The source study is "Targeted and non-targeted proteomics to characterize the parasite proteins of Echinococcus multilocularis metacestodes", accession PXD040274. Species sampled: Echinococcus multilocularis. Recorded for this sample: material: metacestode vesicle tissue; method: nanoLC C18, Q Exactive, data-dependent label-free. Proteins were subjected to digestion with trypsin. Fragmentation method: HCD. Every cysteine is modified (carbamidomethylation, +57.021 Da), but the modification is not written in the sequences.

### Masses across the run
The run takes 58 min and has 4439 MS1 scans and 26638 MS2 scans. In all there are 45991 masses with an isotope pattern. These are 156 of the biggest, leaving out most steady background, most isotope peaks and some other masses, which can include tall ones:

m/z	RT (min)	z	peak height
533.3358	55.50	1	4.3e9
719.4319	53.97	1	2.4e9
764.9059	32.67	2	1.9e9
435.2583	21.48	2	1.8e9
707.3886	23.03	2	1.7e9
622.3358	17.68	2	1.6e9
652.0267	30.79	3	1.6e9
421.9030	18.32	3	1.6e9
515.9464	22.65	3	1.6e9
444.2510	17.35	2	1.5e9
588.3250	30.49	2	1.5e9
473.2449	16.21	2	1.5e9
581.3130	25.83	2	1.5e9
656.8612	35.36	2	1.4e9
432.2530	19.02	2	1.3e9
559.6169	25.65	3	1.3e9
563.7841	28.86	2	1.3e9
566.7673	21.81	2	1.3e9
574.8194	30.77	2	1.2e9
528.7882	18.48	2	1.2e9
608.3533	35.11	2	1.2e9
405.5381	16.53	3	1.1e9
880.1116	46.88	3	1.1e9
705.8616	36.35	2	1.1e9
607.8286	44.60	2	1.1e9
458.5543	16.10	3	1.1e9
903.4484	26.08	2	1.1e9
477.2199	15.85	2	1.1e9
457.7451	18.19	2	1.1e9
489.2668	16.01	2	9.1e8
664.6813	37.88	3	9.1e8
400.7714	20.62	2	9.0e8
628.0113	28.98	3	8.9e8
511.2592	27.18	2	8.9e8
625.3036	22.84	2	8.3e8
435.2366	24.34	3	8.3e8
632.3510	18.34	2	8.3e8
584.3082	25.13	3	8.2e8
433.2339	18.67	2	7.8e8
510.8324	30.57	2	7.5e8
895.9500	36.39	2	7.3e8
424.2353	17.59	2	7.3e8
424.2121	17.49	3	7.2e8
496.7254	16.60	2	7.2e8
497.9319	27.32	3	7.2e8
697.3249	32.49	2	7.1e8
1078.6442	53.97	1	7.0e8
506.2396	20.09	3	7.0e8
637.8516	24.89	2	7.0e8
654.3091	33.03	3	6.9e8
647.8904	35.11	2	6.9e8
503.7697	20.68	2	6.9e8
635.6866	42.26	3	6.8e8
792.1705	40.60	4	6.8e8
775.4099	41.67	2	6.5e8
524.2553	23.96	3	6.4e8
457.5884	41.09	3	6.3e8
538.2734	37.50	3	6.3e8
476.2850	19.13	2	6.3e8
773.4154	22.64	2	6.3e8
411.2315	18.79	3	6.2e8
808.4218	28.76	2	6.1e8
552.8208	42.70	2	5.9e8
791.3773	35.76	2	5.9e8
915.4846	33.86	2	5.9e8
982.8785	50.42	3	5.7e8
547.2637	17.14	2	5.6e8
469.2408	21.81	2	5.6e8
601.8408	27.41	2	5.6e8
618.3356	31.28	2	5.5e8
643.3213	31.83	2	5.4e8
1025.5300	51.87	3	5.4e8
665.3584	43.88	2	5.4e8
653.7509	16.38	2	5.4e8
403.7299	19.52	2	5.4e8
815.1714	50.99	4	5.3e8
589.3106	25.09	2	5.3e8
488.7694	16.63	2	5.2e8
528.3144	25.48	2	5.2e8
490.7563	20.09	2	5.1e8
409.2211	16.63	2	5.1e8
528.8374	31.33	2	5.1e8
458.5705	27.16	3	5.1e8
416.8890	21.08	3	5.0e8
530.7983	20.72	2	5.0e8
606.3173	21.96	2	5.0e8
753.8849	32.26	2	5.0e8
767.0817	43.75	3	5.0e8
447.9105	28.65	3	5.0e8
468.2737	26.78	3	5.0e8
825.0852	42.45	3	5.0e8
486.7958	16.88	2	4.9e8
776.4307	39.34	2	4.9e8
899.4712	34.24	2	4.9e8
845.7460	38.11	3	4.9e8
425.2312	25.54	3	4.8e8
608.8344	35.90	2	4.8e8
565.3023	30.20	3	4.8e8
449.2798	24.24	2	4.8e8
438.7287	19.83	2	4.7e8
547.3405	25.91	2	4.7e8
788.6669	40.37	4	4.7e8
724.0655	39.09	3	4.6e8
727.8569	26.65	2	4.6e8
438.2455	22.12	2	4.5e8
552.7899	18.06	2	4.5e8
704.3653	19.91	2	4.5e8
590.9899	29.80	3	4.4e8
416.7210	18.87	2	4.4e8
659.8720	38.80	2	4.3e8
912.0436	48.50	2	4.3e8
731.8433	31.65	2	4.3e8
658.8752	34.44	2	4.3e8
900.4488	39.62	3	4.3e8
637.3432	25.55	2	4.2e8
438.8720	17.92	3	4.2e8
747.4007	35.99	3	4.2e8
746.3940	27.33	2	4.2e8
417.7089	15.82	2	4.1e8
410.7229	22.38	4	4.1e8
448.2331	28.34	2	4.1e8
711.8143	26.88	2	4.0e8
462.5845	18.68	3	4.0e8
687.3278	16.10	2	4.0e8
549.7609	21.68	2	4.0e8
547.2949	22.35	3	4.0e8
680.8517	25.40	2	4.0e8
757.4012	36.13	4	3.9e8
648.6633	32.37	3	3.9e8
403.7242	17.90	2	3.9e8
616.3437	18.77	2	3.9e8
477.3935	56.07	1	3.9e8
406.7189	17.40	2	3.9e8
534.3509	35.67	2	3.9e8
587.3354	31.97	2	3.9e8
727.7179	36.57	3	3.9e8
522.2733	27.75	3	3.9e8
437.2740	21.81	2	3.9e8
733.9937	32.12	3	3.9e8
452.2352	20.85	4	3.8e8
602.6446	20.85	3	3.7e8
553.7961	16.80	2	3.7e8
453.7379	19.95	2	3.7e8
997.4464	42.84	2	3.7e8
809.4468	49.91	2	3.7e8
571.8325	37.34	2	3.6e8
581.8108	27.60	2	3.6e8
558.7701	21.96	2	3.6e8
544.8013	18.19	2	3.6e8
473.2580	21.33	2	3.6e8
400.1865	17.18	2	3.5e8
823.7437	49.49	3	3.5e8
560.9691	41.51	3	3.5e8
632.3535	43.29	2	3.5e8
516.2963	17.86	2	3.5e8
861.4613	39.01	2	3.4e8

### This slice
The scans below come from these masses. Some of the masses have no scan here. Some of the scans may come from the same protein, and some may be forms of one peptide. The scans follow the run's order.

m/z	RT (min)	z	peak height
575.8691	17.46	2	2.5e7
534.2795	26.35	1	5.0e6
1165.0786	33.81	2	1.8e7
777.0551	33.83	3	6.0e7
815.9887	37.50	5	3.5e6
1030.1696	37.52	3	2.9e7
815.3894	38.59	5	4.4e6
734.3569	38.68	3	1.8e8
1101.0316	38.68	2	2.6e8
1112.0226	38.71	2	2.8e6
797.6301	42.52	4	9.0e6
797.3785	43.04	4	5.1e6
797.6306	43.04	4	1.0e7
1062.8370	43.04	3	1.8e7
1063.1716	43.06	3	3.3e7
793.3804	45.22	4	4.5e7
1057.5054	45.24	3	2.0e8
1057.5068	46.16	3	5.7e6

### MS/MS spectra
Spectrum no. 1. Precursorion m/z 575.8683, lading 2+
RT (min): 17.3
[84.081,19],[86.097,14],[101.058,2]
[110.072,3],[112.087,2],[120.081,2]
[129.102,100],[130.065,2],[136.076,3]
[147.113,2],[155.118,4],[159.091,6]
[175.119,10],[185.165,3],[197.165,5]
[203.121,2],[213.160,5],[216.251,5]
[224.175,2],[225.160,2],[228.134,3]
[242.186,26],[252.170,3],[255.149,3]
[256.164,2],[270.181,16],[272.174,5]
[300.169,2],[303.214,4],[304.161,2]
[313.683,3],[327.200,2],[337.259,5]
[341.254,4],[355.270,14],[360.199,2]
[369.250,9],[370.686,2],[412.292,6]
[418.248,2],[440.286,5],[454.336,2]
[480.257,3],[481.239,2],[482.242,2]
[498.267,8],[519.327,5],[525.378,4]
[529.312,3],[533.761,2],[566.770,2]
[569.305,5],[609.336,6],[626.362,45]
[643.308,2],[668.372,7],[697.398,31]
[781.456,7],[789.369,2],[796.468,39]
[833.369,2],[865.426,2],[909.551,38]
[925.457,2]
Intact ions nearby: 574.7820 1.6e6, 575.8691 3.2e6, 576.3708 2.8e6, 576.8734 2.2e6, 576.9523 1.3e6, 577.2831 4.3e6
Candidates:
* IKIVAPPERK [0.99]
From: Actin cytoplasmic type 5 (EmuJ_000036300, A0A087VX00)
Matched peaks: y1 (147.113); y2 (303.214); y4 (529.312); y5 (626.362); y5(2+) (313.683); y6 (697.398); y7 (796.468); y8 (909.551); y9(2+) (519.327); b2 (242.186); b3 (355.270); b4 (454.336); b5 (525.378); y1-H2O (129.102); y5-NH3 (609.336); b2-H2O (224.175); b2-NH3 (225.160); b3-H2O (337.259); internal-IV-CO (185.165); internal-IV (213.160); internal-KIV (341.254); internal-KIVA (412.292); internal-PPER (480.257); K-NH3 immonium (84.081); L/I immonium (86.097); R-NH3 immonium (112.087)

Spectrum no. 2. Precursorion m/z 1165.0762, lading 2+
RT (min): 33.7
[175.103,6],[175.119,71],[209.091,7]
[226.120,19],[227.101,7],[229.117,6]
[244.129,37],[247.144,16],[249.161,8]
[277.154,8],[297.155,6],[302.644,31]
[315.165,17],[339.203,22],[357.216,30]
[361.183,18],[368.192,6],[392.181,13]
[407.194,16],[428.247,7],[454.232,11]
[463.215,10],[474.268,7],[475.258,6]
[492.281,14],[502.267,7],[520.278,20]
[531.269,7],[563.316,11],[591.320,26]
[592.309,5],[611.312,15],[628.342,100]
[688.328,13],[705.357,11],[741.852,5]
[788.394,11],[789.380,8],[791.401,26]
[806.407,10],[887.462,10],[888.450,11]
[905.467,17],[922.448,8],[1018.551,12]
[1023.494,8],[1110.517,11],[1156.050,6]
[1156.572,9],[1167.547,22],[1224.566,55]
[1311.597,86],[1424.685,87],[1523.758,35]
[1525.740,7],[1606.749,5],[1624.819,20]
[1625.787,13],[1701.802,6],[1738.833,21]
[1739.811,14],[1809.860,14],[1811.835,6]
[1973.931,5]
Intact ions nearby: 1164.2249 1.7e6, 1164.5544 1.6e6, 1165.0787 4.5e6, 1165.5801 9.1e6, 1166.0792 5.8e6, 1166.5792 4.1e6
Candidates:
* KDLYANTVLSGGSTMYPGIADR [0.99]
From: Actin cytoplasmic type 5 (EmuJ_000036300, A0A087VX00)
Matched peaks: y1 (175.119); y3 (361.183); y4 (474.268); y6 (628.342); y7 (791.401); y8 (922.448); y9 (1023.494); y10 (1110.517); y11 (1167.547); y12 (1224.566); y13 (1311.597); y14 (1424.685); y15 (1523.758); y16 (1624.819); y17 (1738.833); y18 (1809.860); b2 (244.129); b3 (357.216); b4 (520.278); b5 (591.320); b6 (705.357); b7 (806.407); b8 (905.467); b9 (1018.551); b16 (1701.802); y6-NH3 (611.312); b2-H2O (226.120); b2-NH3 (227.101); b3-H2O (339.203); b4-H2O (502.267); b6-NH3 (688.328); b7-H2O (788.394); b7-NH3 (789.380); b8-H2O (887.462); b8-NH3 (888.450); a4 (492.281); a5 (563.316); precursor-NH3(2+) (1156.572); internal-DL (229.117); internal-LY-CO (249.161); internal-LY (277.154); internal-NTV-H2O (297.155); internal-NTV (315.165); internal-DLY (392.181); internal-PGIAD (454.232)

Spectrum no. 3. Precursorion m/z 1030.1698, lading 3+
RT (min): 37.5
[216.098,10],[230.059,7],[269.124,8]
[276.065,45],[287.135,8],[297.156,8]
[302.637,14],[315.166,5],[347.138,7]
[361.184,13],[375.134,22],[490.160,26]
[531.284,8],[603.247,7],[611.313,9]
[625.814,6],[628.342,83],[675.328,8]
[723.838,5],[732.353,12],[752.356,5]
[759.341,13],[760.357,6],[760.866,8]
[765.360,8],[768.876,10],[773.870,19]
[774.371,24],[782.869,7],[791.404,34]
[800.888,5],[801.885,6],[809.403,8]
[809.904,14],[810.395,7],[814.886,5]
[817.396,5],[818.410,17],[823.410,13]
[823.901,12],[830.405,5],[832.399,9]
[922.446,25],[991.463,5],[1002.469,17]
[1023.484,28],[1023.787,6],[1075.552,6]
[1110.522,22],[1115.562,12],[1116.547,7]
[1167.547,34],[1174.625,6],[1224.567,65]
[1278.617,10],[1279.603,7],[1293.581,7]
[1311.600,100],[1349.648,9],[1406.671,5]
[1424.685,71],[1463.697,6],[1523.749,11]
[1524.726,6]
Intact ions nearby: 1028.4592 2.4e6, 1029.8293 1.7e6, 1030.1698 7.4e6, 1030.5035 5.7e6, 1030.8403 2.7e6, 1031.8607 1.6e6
Candidates:
* CDVDIRKDLYANTVLSGGSTMYPGIADR selected as M+1 [0.99]
From: Actin cytoplasmic type 5 (EmuJ_000036300, A0A087VX00)
Matched peaks: y3 (361.184); y5 (531.284); y6 (628.342); y7 (791.404); y8 (922.446); y9 (1023.484); y10 (1110.522); y11 (1167.547); y12 (1224.567); y13 (1311.600); y14 (1424.685); y15 (1523.749); b2 (276.065); b3 (375.134); b4 (490.160); b5 (603.247); b6 (759.341); b8 (1002.469); b9 (1115.562); b10 (1278.617); b11 (1349.648); b11(2+) (675.328); b12 (1463.697); b12(2+) (732.353); b13(2+) (782.869); b14(2+) (832.399); y6-NH3 (611.313); y7-NH3 (774.371); y13-H2O (1293.581); y14-H2O (1406.671); b12-NH3(2+) (723.838); b13-H2O(2+) (773.870); b14-H2O(2+) (823.410); b14-NH3(2+) (823.901); a3 (347.138); internal-NT (216.098); internal-ANT-H2O (269.124); internal-ANT (287.135); internal-NTV-H2O (297.156); internal-NTV (315.166)

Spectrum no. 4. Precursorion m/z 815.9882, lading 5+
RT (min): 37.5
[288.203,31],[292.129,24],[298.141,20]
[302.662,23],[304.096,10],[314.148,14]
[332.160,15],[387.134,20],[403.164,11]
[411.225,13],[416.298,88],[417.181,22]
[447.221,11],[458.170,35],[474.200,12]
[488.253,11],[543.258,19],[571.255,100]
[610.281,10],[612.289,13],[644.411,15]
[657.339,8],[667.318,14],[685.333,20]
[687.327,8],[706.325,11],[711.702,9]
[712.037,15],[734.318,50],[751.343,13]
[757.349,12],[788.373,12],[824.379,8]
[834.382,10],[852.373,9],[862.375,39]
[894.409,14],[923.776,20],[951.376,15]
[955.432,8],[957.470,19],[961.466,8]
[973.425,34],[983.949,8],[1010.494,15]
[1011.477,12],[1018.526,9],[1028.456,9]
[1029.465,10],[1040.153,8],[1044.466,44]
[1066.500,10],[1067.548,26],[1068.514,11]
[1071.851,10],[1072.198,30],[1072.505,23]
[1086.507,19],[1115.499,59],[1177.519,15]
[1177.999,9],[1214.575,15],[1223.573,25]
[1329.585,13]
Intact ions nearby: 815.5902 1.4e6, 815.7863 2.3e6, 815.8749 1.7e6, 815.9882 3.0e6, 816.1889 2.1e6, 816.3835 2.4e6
Candidates:
* CPEALYQPSFLGMEAVGIHETTFN(deam)SIM(ox)KCDVDIRK selected as M+2 [0.45]
* CPEALYQPSFLGMEAVGIHETTFNSIM(ox)KCDVDIRK selected as M+3 [0.10]
From: Actin cytoplasmic type 5 (EmuJ_000036300, A0A087VX00), if the peptide is right
Matched peaks for the first candidate: y3 (416.298); b3 (387.134); b4 (458.170); b5 (571.255); b6 (734.318); b7 (862.375); b9-H2O (1028.456); a5 (543.258); a6 (706.325); a7 (834.382); internal-PEA (298.141); internal-PSF-H2O (314.148); internal-PSF (332.160); internal-PEAL (411.225); b9-H2O iso1 (1029.465)

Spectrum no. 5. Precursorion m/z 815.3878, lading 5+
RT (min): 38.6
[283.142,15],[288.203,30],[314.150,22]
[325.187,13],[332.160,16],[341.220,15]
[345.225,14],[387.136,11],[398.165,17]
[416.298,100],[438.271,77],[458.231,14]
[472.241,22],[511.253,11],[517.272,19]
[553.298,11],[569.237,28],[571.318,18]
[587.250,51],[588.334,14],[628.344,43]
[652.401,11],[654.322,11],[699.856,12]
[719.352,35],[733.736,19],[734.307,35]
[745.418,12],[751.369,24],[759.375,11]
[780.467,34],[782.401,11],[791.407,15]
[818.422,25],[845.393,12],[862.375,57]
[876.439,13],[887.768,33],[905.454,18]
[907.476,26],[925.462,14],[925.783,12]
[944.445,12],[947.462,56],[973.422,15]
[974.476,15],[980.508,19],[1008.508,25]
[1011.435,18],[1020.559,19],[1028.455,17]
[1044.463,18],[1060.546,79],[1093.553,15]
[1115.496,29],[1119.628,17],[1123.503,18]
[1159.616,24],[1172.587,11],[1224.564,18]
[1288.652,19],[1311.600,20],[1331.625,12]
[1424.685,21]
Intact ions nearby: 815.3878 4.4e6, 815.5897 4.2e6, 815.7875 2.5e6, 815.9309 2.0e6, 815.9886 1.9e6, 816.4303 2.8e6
Candidates:
* CPEALYQPSFLGM(ox)EAVGIHETTFNSIMKCDVDIRK [0.45]
* CPEALYQPSFLGMEAVGIHETTFNSIM(ox)KCDVDIRK [0.45]
From: Actin cytoplasmic type 5 (EmuJ_000036300, A0A087VX00)
Matched peaks for the first candidate: y3 (416.298); y6 (745.418); y7 (905.454); y8(2+) (517.272); b3 (387.136); b6 (734.307); b7 (862.375); b20(2+) (1123.503); b22(2+) (1224.564); b9-H2O (1028.455); internal-PSF-H2O (314.150); internal-PSF (332.160); internal-AVGI (341.220)
Probable second peptide in the scan: LTQEVIEVMAGDGLR (2+, m/z 815.93): y2 (288.203); y3 (345.225); b4 (472.241); y7 (719.352); y8 (818.422); y9 (947.462); y10 (1060.546); y11 (1159.616); y12 (1288.652)

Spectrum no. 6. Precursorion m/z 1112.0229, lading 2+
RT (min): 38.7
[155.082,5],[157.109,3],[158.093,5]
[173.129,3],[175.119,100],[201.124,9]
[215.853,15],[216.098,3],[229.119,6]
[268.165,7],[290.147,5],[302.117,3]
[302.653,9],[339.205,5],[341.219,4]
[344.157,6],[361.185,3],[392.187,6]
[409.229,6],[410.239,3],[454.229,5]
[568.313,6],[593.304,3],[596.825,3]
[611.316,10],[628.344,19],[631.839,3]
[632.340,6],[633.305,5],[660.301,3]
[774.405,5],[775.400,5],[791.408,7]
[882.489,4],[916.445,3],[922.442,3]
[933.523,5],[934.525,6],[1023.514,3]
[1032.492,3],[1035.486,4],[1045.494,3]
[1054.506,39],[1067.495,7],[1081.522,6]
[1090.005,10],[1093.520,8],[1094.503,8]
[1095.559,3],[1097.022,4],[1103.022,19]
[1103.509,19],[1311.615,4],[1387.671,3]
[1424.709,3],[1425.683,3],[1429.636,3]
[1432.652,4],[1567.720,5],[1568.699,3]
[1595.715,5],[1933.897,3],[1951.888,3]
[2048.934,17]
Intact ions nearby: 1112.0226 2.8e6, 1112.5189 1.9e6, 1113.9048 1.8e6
Candidates: no reliable match

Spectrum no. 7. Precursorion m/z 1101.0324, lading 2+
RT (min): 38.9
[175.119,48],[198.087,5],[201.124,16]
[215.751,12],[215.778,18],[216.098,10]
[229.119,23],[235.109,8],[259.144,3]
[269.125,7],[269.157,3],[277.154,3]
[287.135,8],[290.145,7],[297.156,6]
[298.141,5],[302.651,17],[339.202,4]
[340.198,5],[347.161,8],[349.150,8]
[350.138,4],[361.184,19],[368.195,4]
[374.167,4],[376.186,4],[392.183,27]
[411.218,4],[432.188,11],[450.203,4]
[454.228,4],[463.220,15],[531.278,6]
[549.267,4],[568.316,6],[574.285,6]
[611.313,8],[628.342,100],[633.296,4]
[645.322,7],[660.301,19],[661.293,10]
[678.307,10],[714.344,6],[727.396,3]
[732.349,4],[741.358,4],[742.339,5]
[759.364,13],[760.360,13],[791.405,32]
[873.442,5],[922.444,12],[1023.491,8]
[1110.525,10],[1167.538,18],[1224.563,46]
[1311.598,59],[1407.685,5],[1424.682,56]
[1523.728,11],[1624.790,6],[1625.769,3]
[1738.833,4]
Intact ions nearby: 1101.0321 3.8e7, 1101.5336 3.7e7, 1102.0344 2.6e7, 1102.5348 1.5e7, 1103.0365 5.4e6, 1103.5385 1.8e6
Against scan 2, this peptide measures about 128.09 Da lighter. The peaks in common include scan 2's y10, y11, y12, y13, y14, y15, y16 and y17. Moved by the same mass: that scan's b4 to 392.183 (b3 here), b5 to 463.220 (b4 here), b7 to 678.307 (b6 here).
Candidates:
* DLYANTVLSGGSTMYPGIADR [0.99]
From: Actin cytoplasmic type 5 (EmuJ_000036300, A0A087VX00)
Matched peaks: y1 (175.119); y2 (290.145); y3 (361.184); y6 (628.342); y7 (791.405); y8 (922.444); y9 (1023.491); y10 (1110.525); y11 (1167.538); y12 (1224.563); y13 (1311.598); y14 (1424.682); y15 (1523.728); y16 (1624.790); y17 (1738.833); b2 (229.119); b3 (392.183); b4 (463.220); b6 (678.307); y6-NH3 (611.313); b3-H2O (374.167); b6-H2O (660.301); b7-H2O (759.364); b7-NH3 (760.360); b8-NH3 (873.442); a2 (201.124); internal-NT-H2O (198.087); internal-NT (216.098); internal-YA (235.109); internal-ANT-H2O (269.125); internal-LY (277.154); internal-ANT (287.135); internal-PGIA (339.202); internal-YAN (349.150); internal-PGIAD (454.228)

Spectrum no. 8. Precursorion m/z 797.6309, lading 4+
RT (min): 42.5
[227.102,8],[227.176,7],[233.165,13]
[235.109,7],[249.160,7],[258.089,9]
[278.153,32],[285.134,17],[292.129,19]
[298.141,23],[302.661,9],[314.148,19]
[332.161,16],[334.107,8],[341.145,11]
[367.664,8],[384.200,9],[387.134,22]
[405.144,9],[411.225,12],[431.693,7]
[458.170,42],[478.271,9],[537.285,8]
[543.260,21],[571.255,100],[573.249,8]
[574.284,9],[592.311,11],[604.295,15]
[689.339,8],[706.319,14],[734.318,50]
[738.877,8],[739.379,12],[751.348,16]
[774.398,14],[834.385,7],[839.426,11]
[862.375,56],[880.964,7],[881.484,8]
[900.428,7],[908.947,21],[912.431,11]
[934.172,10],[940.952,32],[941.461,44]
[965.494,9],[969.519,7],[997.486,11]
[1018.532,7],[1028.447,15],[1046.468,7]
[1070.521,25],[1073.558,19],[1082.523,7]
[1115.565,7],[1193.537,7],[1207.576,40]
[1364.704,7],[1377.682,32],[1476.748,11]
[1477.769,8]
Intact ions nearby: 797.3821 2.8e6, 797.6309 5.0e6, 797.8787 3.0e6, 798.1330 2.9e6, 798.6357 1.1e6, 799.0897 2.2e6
Candidates:
* CPEALYQPSFLGM(ox)EAVGIHETTFNSIMK selected as M+1 [0.98]
From: Actin cytoplasmic type 5 (EmuJ_000036300, A0A087VX00)
Matched peaks: y2 (278.153); y4 (478.271); y5 (592.311); y6 (739.379); y9 (1070.521); y10 (1207.576); y10(2+) (604.295); y12 (1377.682); y12(2+) (689.339); y13 (1476.748); y13(2+) (738.877); y14(2+) (774.398); y16(2+) (912.431); y17(2+) (940.952); y18(2+) (997.486); b2 (258.089); b3 (387.134); b4 (458.170); b5 (571.255); b6 (734.318); b7 (862.375); b9 (1046.468); b10 (1193.537); y17-CH4SO(2+) (908.947); y18-CH4SO(2+) (965.494); b9-H2O (1028.447); a5 (543.260); a6 (706.319); a7 (834.385); internal-PE (227.102); internal-SF (235.109); internal-YQ (292.129); internal-PEA (298.141); internal-PSF-H2O (314.148); internal-PSF (332.161); internal-GM(ox)E (334.107); internal-GM(ox)EA (405.144); internal-PEAL (411.225); internal-PEALY (574.284); y17(2+) iso1 (941.461)

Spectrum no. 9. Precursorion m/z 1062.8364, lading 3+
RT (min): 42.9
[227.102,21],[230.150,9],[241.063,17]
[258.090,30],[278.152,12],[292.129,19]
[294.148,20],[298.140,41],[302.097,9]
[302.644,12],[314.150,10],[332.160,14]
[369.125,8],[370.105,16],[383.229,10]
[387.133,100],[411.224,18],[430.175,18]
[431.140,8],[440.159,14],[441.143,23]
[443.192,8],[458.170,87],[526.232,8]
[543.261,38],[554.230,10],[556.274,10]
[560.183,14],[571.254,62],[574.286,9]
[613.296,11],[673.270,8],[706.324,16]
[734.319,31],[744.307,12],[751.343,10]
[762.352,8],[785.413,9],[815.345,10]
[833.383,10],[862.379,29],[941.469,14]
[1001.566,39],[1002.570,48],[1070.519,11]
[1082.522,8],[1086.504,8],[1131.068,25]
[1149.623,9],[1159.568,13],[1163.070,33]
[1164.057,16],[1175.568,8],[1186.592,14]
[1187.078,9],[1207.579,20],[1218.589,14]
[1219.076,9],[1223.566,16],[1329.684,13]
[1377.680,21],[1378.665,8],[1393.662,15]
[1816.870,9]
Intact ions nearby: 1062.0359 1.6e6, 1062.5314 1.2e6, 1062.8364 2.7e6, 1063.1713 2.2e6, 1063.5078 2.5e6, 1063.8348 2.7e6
Candidates:
* CPEALYQPSFLGM(ox)EAVGIHETTFNSIMK [0.90]
From: Actin cytoplasmic type 5 (EmuJ_000036300, A0A087VX00)
Matched peaks: y2 (278.152); y8 (941.469); y9 (1070.519); y10 (1207.579); y12 (1377.680); y21(2+) (1163.070); b2 (258.090); b3 (387.133); b4 (458.170); b5 (571.254); b6 (734.319); b7 (862.379); y21-CH4SO(2+) (1131.068); y22-NH3(2+) (1218.589); b3-H2O (369.125); b4-H2O (440.159); a4 (430.175); a5 (543.261); a6 (706.324); internal-PE (227.102); internal-YQ (292.129); internal-PEA (298.140); internal-PSF-H2O (314.150); internal-PSF (332.160); internal-PEAL (411.224); internal-PEALY (574.286)

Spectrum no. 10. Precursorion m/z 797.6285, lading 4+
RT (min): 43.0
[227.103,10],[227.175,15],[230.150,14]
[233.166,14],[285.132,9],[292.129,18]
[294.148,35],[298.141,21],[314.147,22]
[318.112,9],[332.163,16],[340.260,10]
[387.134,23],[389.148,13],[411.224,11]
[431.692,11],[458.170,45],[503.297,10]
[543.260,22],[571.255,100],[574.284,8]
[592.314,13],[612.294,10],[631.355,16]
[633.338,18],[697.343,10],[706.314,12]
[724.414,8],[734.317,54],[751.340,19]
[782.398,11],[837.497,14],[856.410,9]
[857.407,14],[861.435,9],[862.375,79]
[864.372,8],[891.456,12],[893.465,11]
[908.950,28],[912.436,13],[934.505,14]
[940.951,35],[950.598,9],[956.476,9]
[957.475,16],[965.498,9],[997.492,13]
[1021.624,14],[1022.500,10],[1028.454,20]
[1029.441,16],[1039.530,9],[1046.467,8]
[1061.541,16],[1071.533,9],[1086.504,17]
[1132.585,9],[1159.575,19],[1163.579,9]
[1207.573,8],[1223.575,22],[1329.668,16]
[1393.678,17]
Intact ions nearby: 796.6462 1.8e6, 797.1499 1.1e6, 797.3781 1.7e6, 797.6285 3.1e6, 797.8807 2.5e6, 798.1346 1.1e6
Candidates:
* CPEALYQPSFLGMEAVGIHETTFNSIM(ox)K selected as M+1 [0.99]
From: Actin cytoplasmic type 5 (EmuJ_000036300, A0A087VX00)
Matched peaks: y2 (294.148); y8 (957.475); y9 (1086.504); y10 (1223.575); y10(2+) (612.294); y12 (1393.678); y12(2+) (697.343); y14(2+) (782.398); y16(2+) (912.436); y17(2+) (940.951); y18(2+) (997.492); b3 (387.134); b4 (458.170); b5 (571.255); b6 (734.317); b7 (862.375); b9 (1046.467); y2-CH4SO (230.150); y10-CH4SO (1159.575); y17-CH4SO(2+) (908.950); y18-CH4SO(2+) (965.498); b9-H2O (1028.454); b9-NH3 (1029.441); b22-H2O(2+) (1207.573); a5 (543.260); internal-PE (227.103); internal-YQ (292.129); internal-PEA (298.141); internal-GME (318.112); internal-PSF (332.163); internal-GMEA (389.148); internal-PEAL (411.224); internal-PEALY (574.284)

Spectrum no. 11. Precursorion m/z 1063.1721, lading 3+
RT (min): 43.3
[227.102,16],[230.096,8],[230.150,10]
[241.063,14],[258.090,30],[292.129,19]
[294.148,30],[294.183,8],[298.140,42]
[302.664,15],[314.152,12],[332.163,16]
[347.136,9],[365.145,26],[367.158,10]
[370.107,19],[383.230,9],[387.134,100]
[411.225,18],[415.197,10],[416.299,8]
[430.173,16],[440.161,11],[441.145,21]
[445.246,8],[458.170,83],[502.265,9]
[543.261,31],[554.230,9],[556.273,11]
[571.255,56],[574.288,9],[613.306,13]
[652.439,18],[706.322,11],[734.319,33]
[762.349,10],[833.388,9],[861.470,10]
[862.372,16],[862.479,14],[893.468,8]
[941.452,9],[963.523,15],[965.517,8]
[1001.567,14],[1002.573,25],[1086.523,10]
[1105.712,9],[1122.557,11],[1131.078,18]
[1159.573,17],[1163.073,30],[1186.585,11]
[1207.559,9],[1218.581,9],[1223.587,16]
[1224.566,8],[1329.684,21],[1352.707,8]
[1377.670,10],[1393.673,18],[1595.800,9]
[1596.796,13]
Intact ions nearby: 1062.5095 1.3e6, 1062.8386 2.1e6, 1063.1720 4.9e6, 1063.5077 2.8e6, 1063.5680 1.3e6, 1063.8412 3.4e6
Candidates:
* CPEALYQPSFLGMEAVGIHETTFNSIM(ox)K selected as M+1 [0.90]
From: Actin cytoplasmic type 5 (EmuJ_000036300, A0A087VX00)
Matched peaks: y2 (294.148); y9 (1086.523); y10 (1223.587); y12 (1393.673); y21(2+) (1163.073); b2 (258.090); b3 (387.134); b4 (458.170); b5 (571.255); b6 (734.319); b7 (862.372); y2-CH4SO (230.150); y8-CH4SO (893.468); y10-CH4SO (1159.573); y12-CH4SO (1329.684); y22-NH3(2+) (1218.581); b4-H2O (440.161); b22-H2O(2+) (1207.559); a2 (230.096); a4 (430.173); a5 (543.261); a6 (706.322); internal-PE (227.102); internal-YQ (292.129); internal-PEA (298.140); internal-PSF-H2O (314.152); internal-PSF (332.163); internal-PEAL (411.225); internal-PSFL (445.246); internal-LYQP (502.265); internal-PEALY (574.288)

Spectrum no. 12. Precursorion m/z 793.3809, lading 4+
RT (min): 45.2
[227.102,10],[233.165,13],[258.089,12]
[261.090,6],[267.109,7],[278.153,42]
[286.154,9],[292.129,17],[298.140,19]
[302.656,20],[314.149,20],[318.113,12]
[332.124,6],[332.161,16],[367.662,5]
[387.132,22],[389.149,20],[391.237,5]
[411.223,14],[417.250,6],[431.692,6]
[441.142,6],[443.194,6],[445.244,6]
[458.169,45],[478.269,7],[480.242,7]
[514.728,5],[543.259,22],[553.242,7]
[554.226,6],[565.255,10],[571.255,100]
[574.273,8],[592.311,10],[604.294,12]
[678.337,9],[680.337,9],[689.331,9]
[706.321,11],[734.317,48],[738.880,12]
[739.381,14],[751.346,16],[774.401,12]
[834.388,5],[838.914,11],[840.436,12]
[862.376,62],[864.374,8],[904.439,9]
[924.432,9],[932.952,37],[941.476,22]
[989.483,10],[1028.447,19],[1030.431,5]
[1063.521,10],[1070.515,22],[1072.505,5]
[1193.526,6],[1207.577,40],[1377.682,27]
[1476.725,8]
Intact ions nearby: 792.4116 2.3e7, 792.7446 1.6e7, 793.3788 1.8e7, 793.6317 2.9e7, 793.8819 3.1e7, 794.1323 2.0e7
Relative to scan 9, this peptide measures about 15.99 Da lighter. Recurring here: scan 9's b5, b6, b7, y2, y8, y9, y10 and y12.
Candidates:
* CPEALYQPSFLGMEAVGIHETTFNSIMK [0.99]
From: Actin cytoplasmic type 5 (EmuJ_000036300, A0A087VX00)
Matched peaks: y2 (278.153); y3 (391.237); y4 (478.269); y5 (592.311); y6 (739.381); y7 (840.436); y8 (941.476); y9 (1070.515); y10 (1207.577); y10(2+) (604.294); y12 (1377.682); y13(2+) (738.880); y14(2+) (774.401); y15(2+) (838.914); y16(2+) (904.439); y17(2+) (932.952); y18(2+) (989.483); b2 (258.089); b3 (387.132); b4 (458.169); b5 (571.255); b6 (734.317); b7 (862.376); b10 (1193.526); y12-H2O(2+) (680.337); b5-H2O (553.242); b9-H2O (1028.447); a5 (543.259); a6 (706.321); internal-PE (227.102); internal-ME (261.090); internal-HE (267.109); internal-YQ (292.129); internal-PEA (298.140); internal-PSF-H2O (314.149); internal-GME (318.113); internal-MEA (332.124); internal-PSF (332.161); internal-GMEA (389.149); internal-PEAL (411.223); internal-PSFL (445.244)

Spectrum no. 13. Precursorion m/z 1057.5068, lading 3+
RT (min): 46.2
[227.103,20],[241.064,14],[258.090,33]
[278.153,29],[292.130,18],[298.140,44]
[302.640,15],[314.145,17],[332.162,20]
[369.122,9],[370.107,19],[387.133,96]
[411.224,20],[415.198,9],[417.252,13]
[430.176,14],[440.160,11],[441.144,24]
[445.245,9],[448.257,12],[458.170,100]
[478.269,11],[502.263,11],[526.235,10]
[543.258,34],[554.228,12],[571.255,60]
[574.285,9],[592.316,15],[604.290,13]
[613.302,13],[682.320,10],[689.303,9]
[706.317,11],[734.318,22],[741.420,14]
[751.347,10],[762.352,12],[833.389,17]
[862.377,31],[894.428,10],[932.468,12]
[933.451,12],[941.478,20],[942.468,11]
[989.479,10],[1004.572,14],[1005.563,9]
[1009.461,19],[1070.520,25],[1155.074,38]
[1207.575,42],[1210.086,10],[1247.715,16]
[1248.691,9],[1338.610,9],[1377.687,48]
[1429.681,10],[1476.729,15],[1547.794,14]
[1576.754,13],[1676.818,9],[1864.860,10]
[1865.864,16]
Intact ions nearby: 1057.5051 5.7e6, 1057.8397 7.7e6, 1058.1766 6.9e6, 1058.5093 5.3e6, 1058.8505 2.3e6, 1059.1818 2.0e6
Same neutral mass as scan 12, in a different charge state. The peaks in common include that scan's y4, y5, y8, y9, y10, y10(2+), y12 and y18(2+).
Candidates:
* CPEALYQPSFLGMEAVGIHETTFNSIMK [0.99]
From: Actin cytoplasmic type 5 (EmuJ_000036300, A0A087VX00)
Matched peaks: y2 (278.153); y4 (478.269); y5 (592.316); y8 (941.478); y9 (1070.520); y10 (1207.575); y10(2+) (604.290); y12 (1377.687); y14 (1547.794); y15 (1676.818); y18(2+) (989.479); y21(2+) (1155.074); b2 (258.090); b3 (387.133); b4 (458.170); b5 (571.255); b6 (734.318); b7 (862.377); y22-H2O(2+) (1210.086); b3-H2O (369.122); b4-H2O (440.160); b24-NH3(2+) (1338.610); a4 (430.176); a5 (543.258); internal-PE (227.103); internal-YQ (292.130); internal-PEA (298.140); internal-PSF (332.162); internal-PEAL (411.224); internal-PSFL (445.245); internal-LYQP (502.263); internal-PEALY (574.285)

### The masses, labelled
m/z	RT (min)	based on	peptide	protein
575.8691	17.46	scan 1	IKIVAPPERK	Actin cytoplasmic type 5 (A0A087VX00)
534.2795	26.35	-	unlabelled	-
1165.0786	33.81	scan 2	KDLYANTVLSGGSTMYPGIADR	Actin cytoplasmic type 5 (A0A087VX00)
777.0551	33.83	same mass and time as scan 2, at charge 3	KDLYANTVLSGGSTMYPGIADR	Actin cytoplasmic type 5 (A0A087VX00)
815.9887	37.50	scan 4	CPEALYQPSFLGMEAVGIHETTFN(deam)SIM(ox)KCDVDIRK selected as M+2 (only a guess)	Actin cytoplasmic type 5 (A0A087VX00), if the peptide is right
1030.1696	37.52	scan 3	CDVDIRKDLYANTVLSGGSTMYPGIADR selected as M+1	Actin cytoplasmic type 5 (A0A087VX00)
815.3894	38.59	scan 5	CPEALYQPSFLGM(ox)EAVGIHETTFNSIMKCDVDIRK (site uncertain)	Actin cytoplasmic type 5 (A0A087VX00)
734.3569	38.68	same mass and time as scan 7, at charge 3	DLYANTVLSGGSTMYPGIADR	Actin cytoplasmic type 5 (A0A087VX00)
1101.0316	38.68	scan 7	DLYANTVLSGGSTMYPGIADR	Actin cytoplasmic type 5 (A0A087VX00)
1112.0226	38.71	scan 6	unlabelled	-
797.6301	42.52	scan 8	CPEALYQPSFLGM(ox)EAVGIHETTFNSIMK selected as M+1	Actin cytoplasmic type 5 (A0A087VX00)
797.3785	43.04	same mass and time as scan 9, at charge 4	CPEALYQPSFLGM(ox)EAVGIHETTFNSIMK	Actin cytoplasmic type 5 (A0A087VX00)
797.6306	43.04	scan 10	CPEALYQPSFLGMEAVGIHETTFNSIM(ox)K selected as M+1	Actin cytoplasmic type 5 (A0A087VX00)
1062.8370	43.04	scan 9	CPEALYQPSFLGM(ox)EAVGIHETTFNSIMK	Actin cytoplasmic type 5 (A0A087VX00)
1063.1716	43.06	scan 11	CPEALYQPSFLGMEAVGIHETTFNSIM(ox)K selected as M+1	Actin cytoplasmic type 5 (A0A087VX00)
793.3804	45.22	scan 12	CPEALYQPSFLGMEAVGIHETTFNSIMK	Actin cytoplasmic type 5 (A0A087VX00)
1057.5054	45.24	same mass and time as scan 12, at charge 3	CPEALYQPSFLGMEAVGIHETTFNSIMK	Actin cytoplasmic type 5 (A0A087VX00)
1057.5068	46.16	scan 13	CPEALYQPSFLGMEAVGIHETTFNSIMK	Actin cytoplasmic type 5 (A0A087VX00)

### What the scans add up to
- Scans 1, 2, 3, 5, 7, 8, 9, 10, 11, 12 and 13: 6 peptides of Actin cytoplasmic type 5 (EmuJ_000036300, A0A087VX00). These scans cover residues 260-315 and 330-339 of its 378 residues. Scan 4 may belong here too.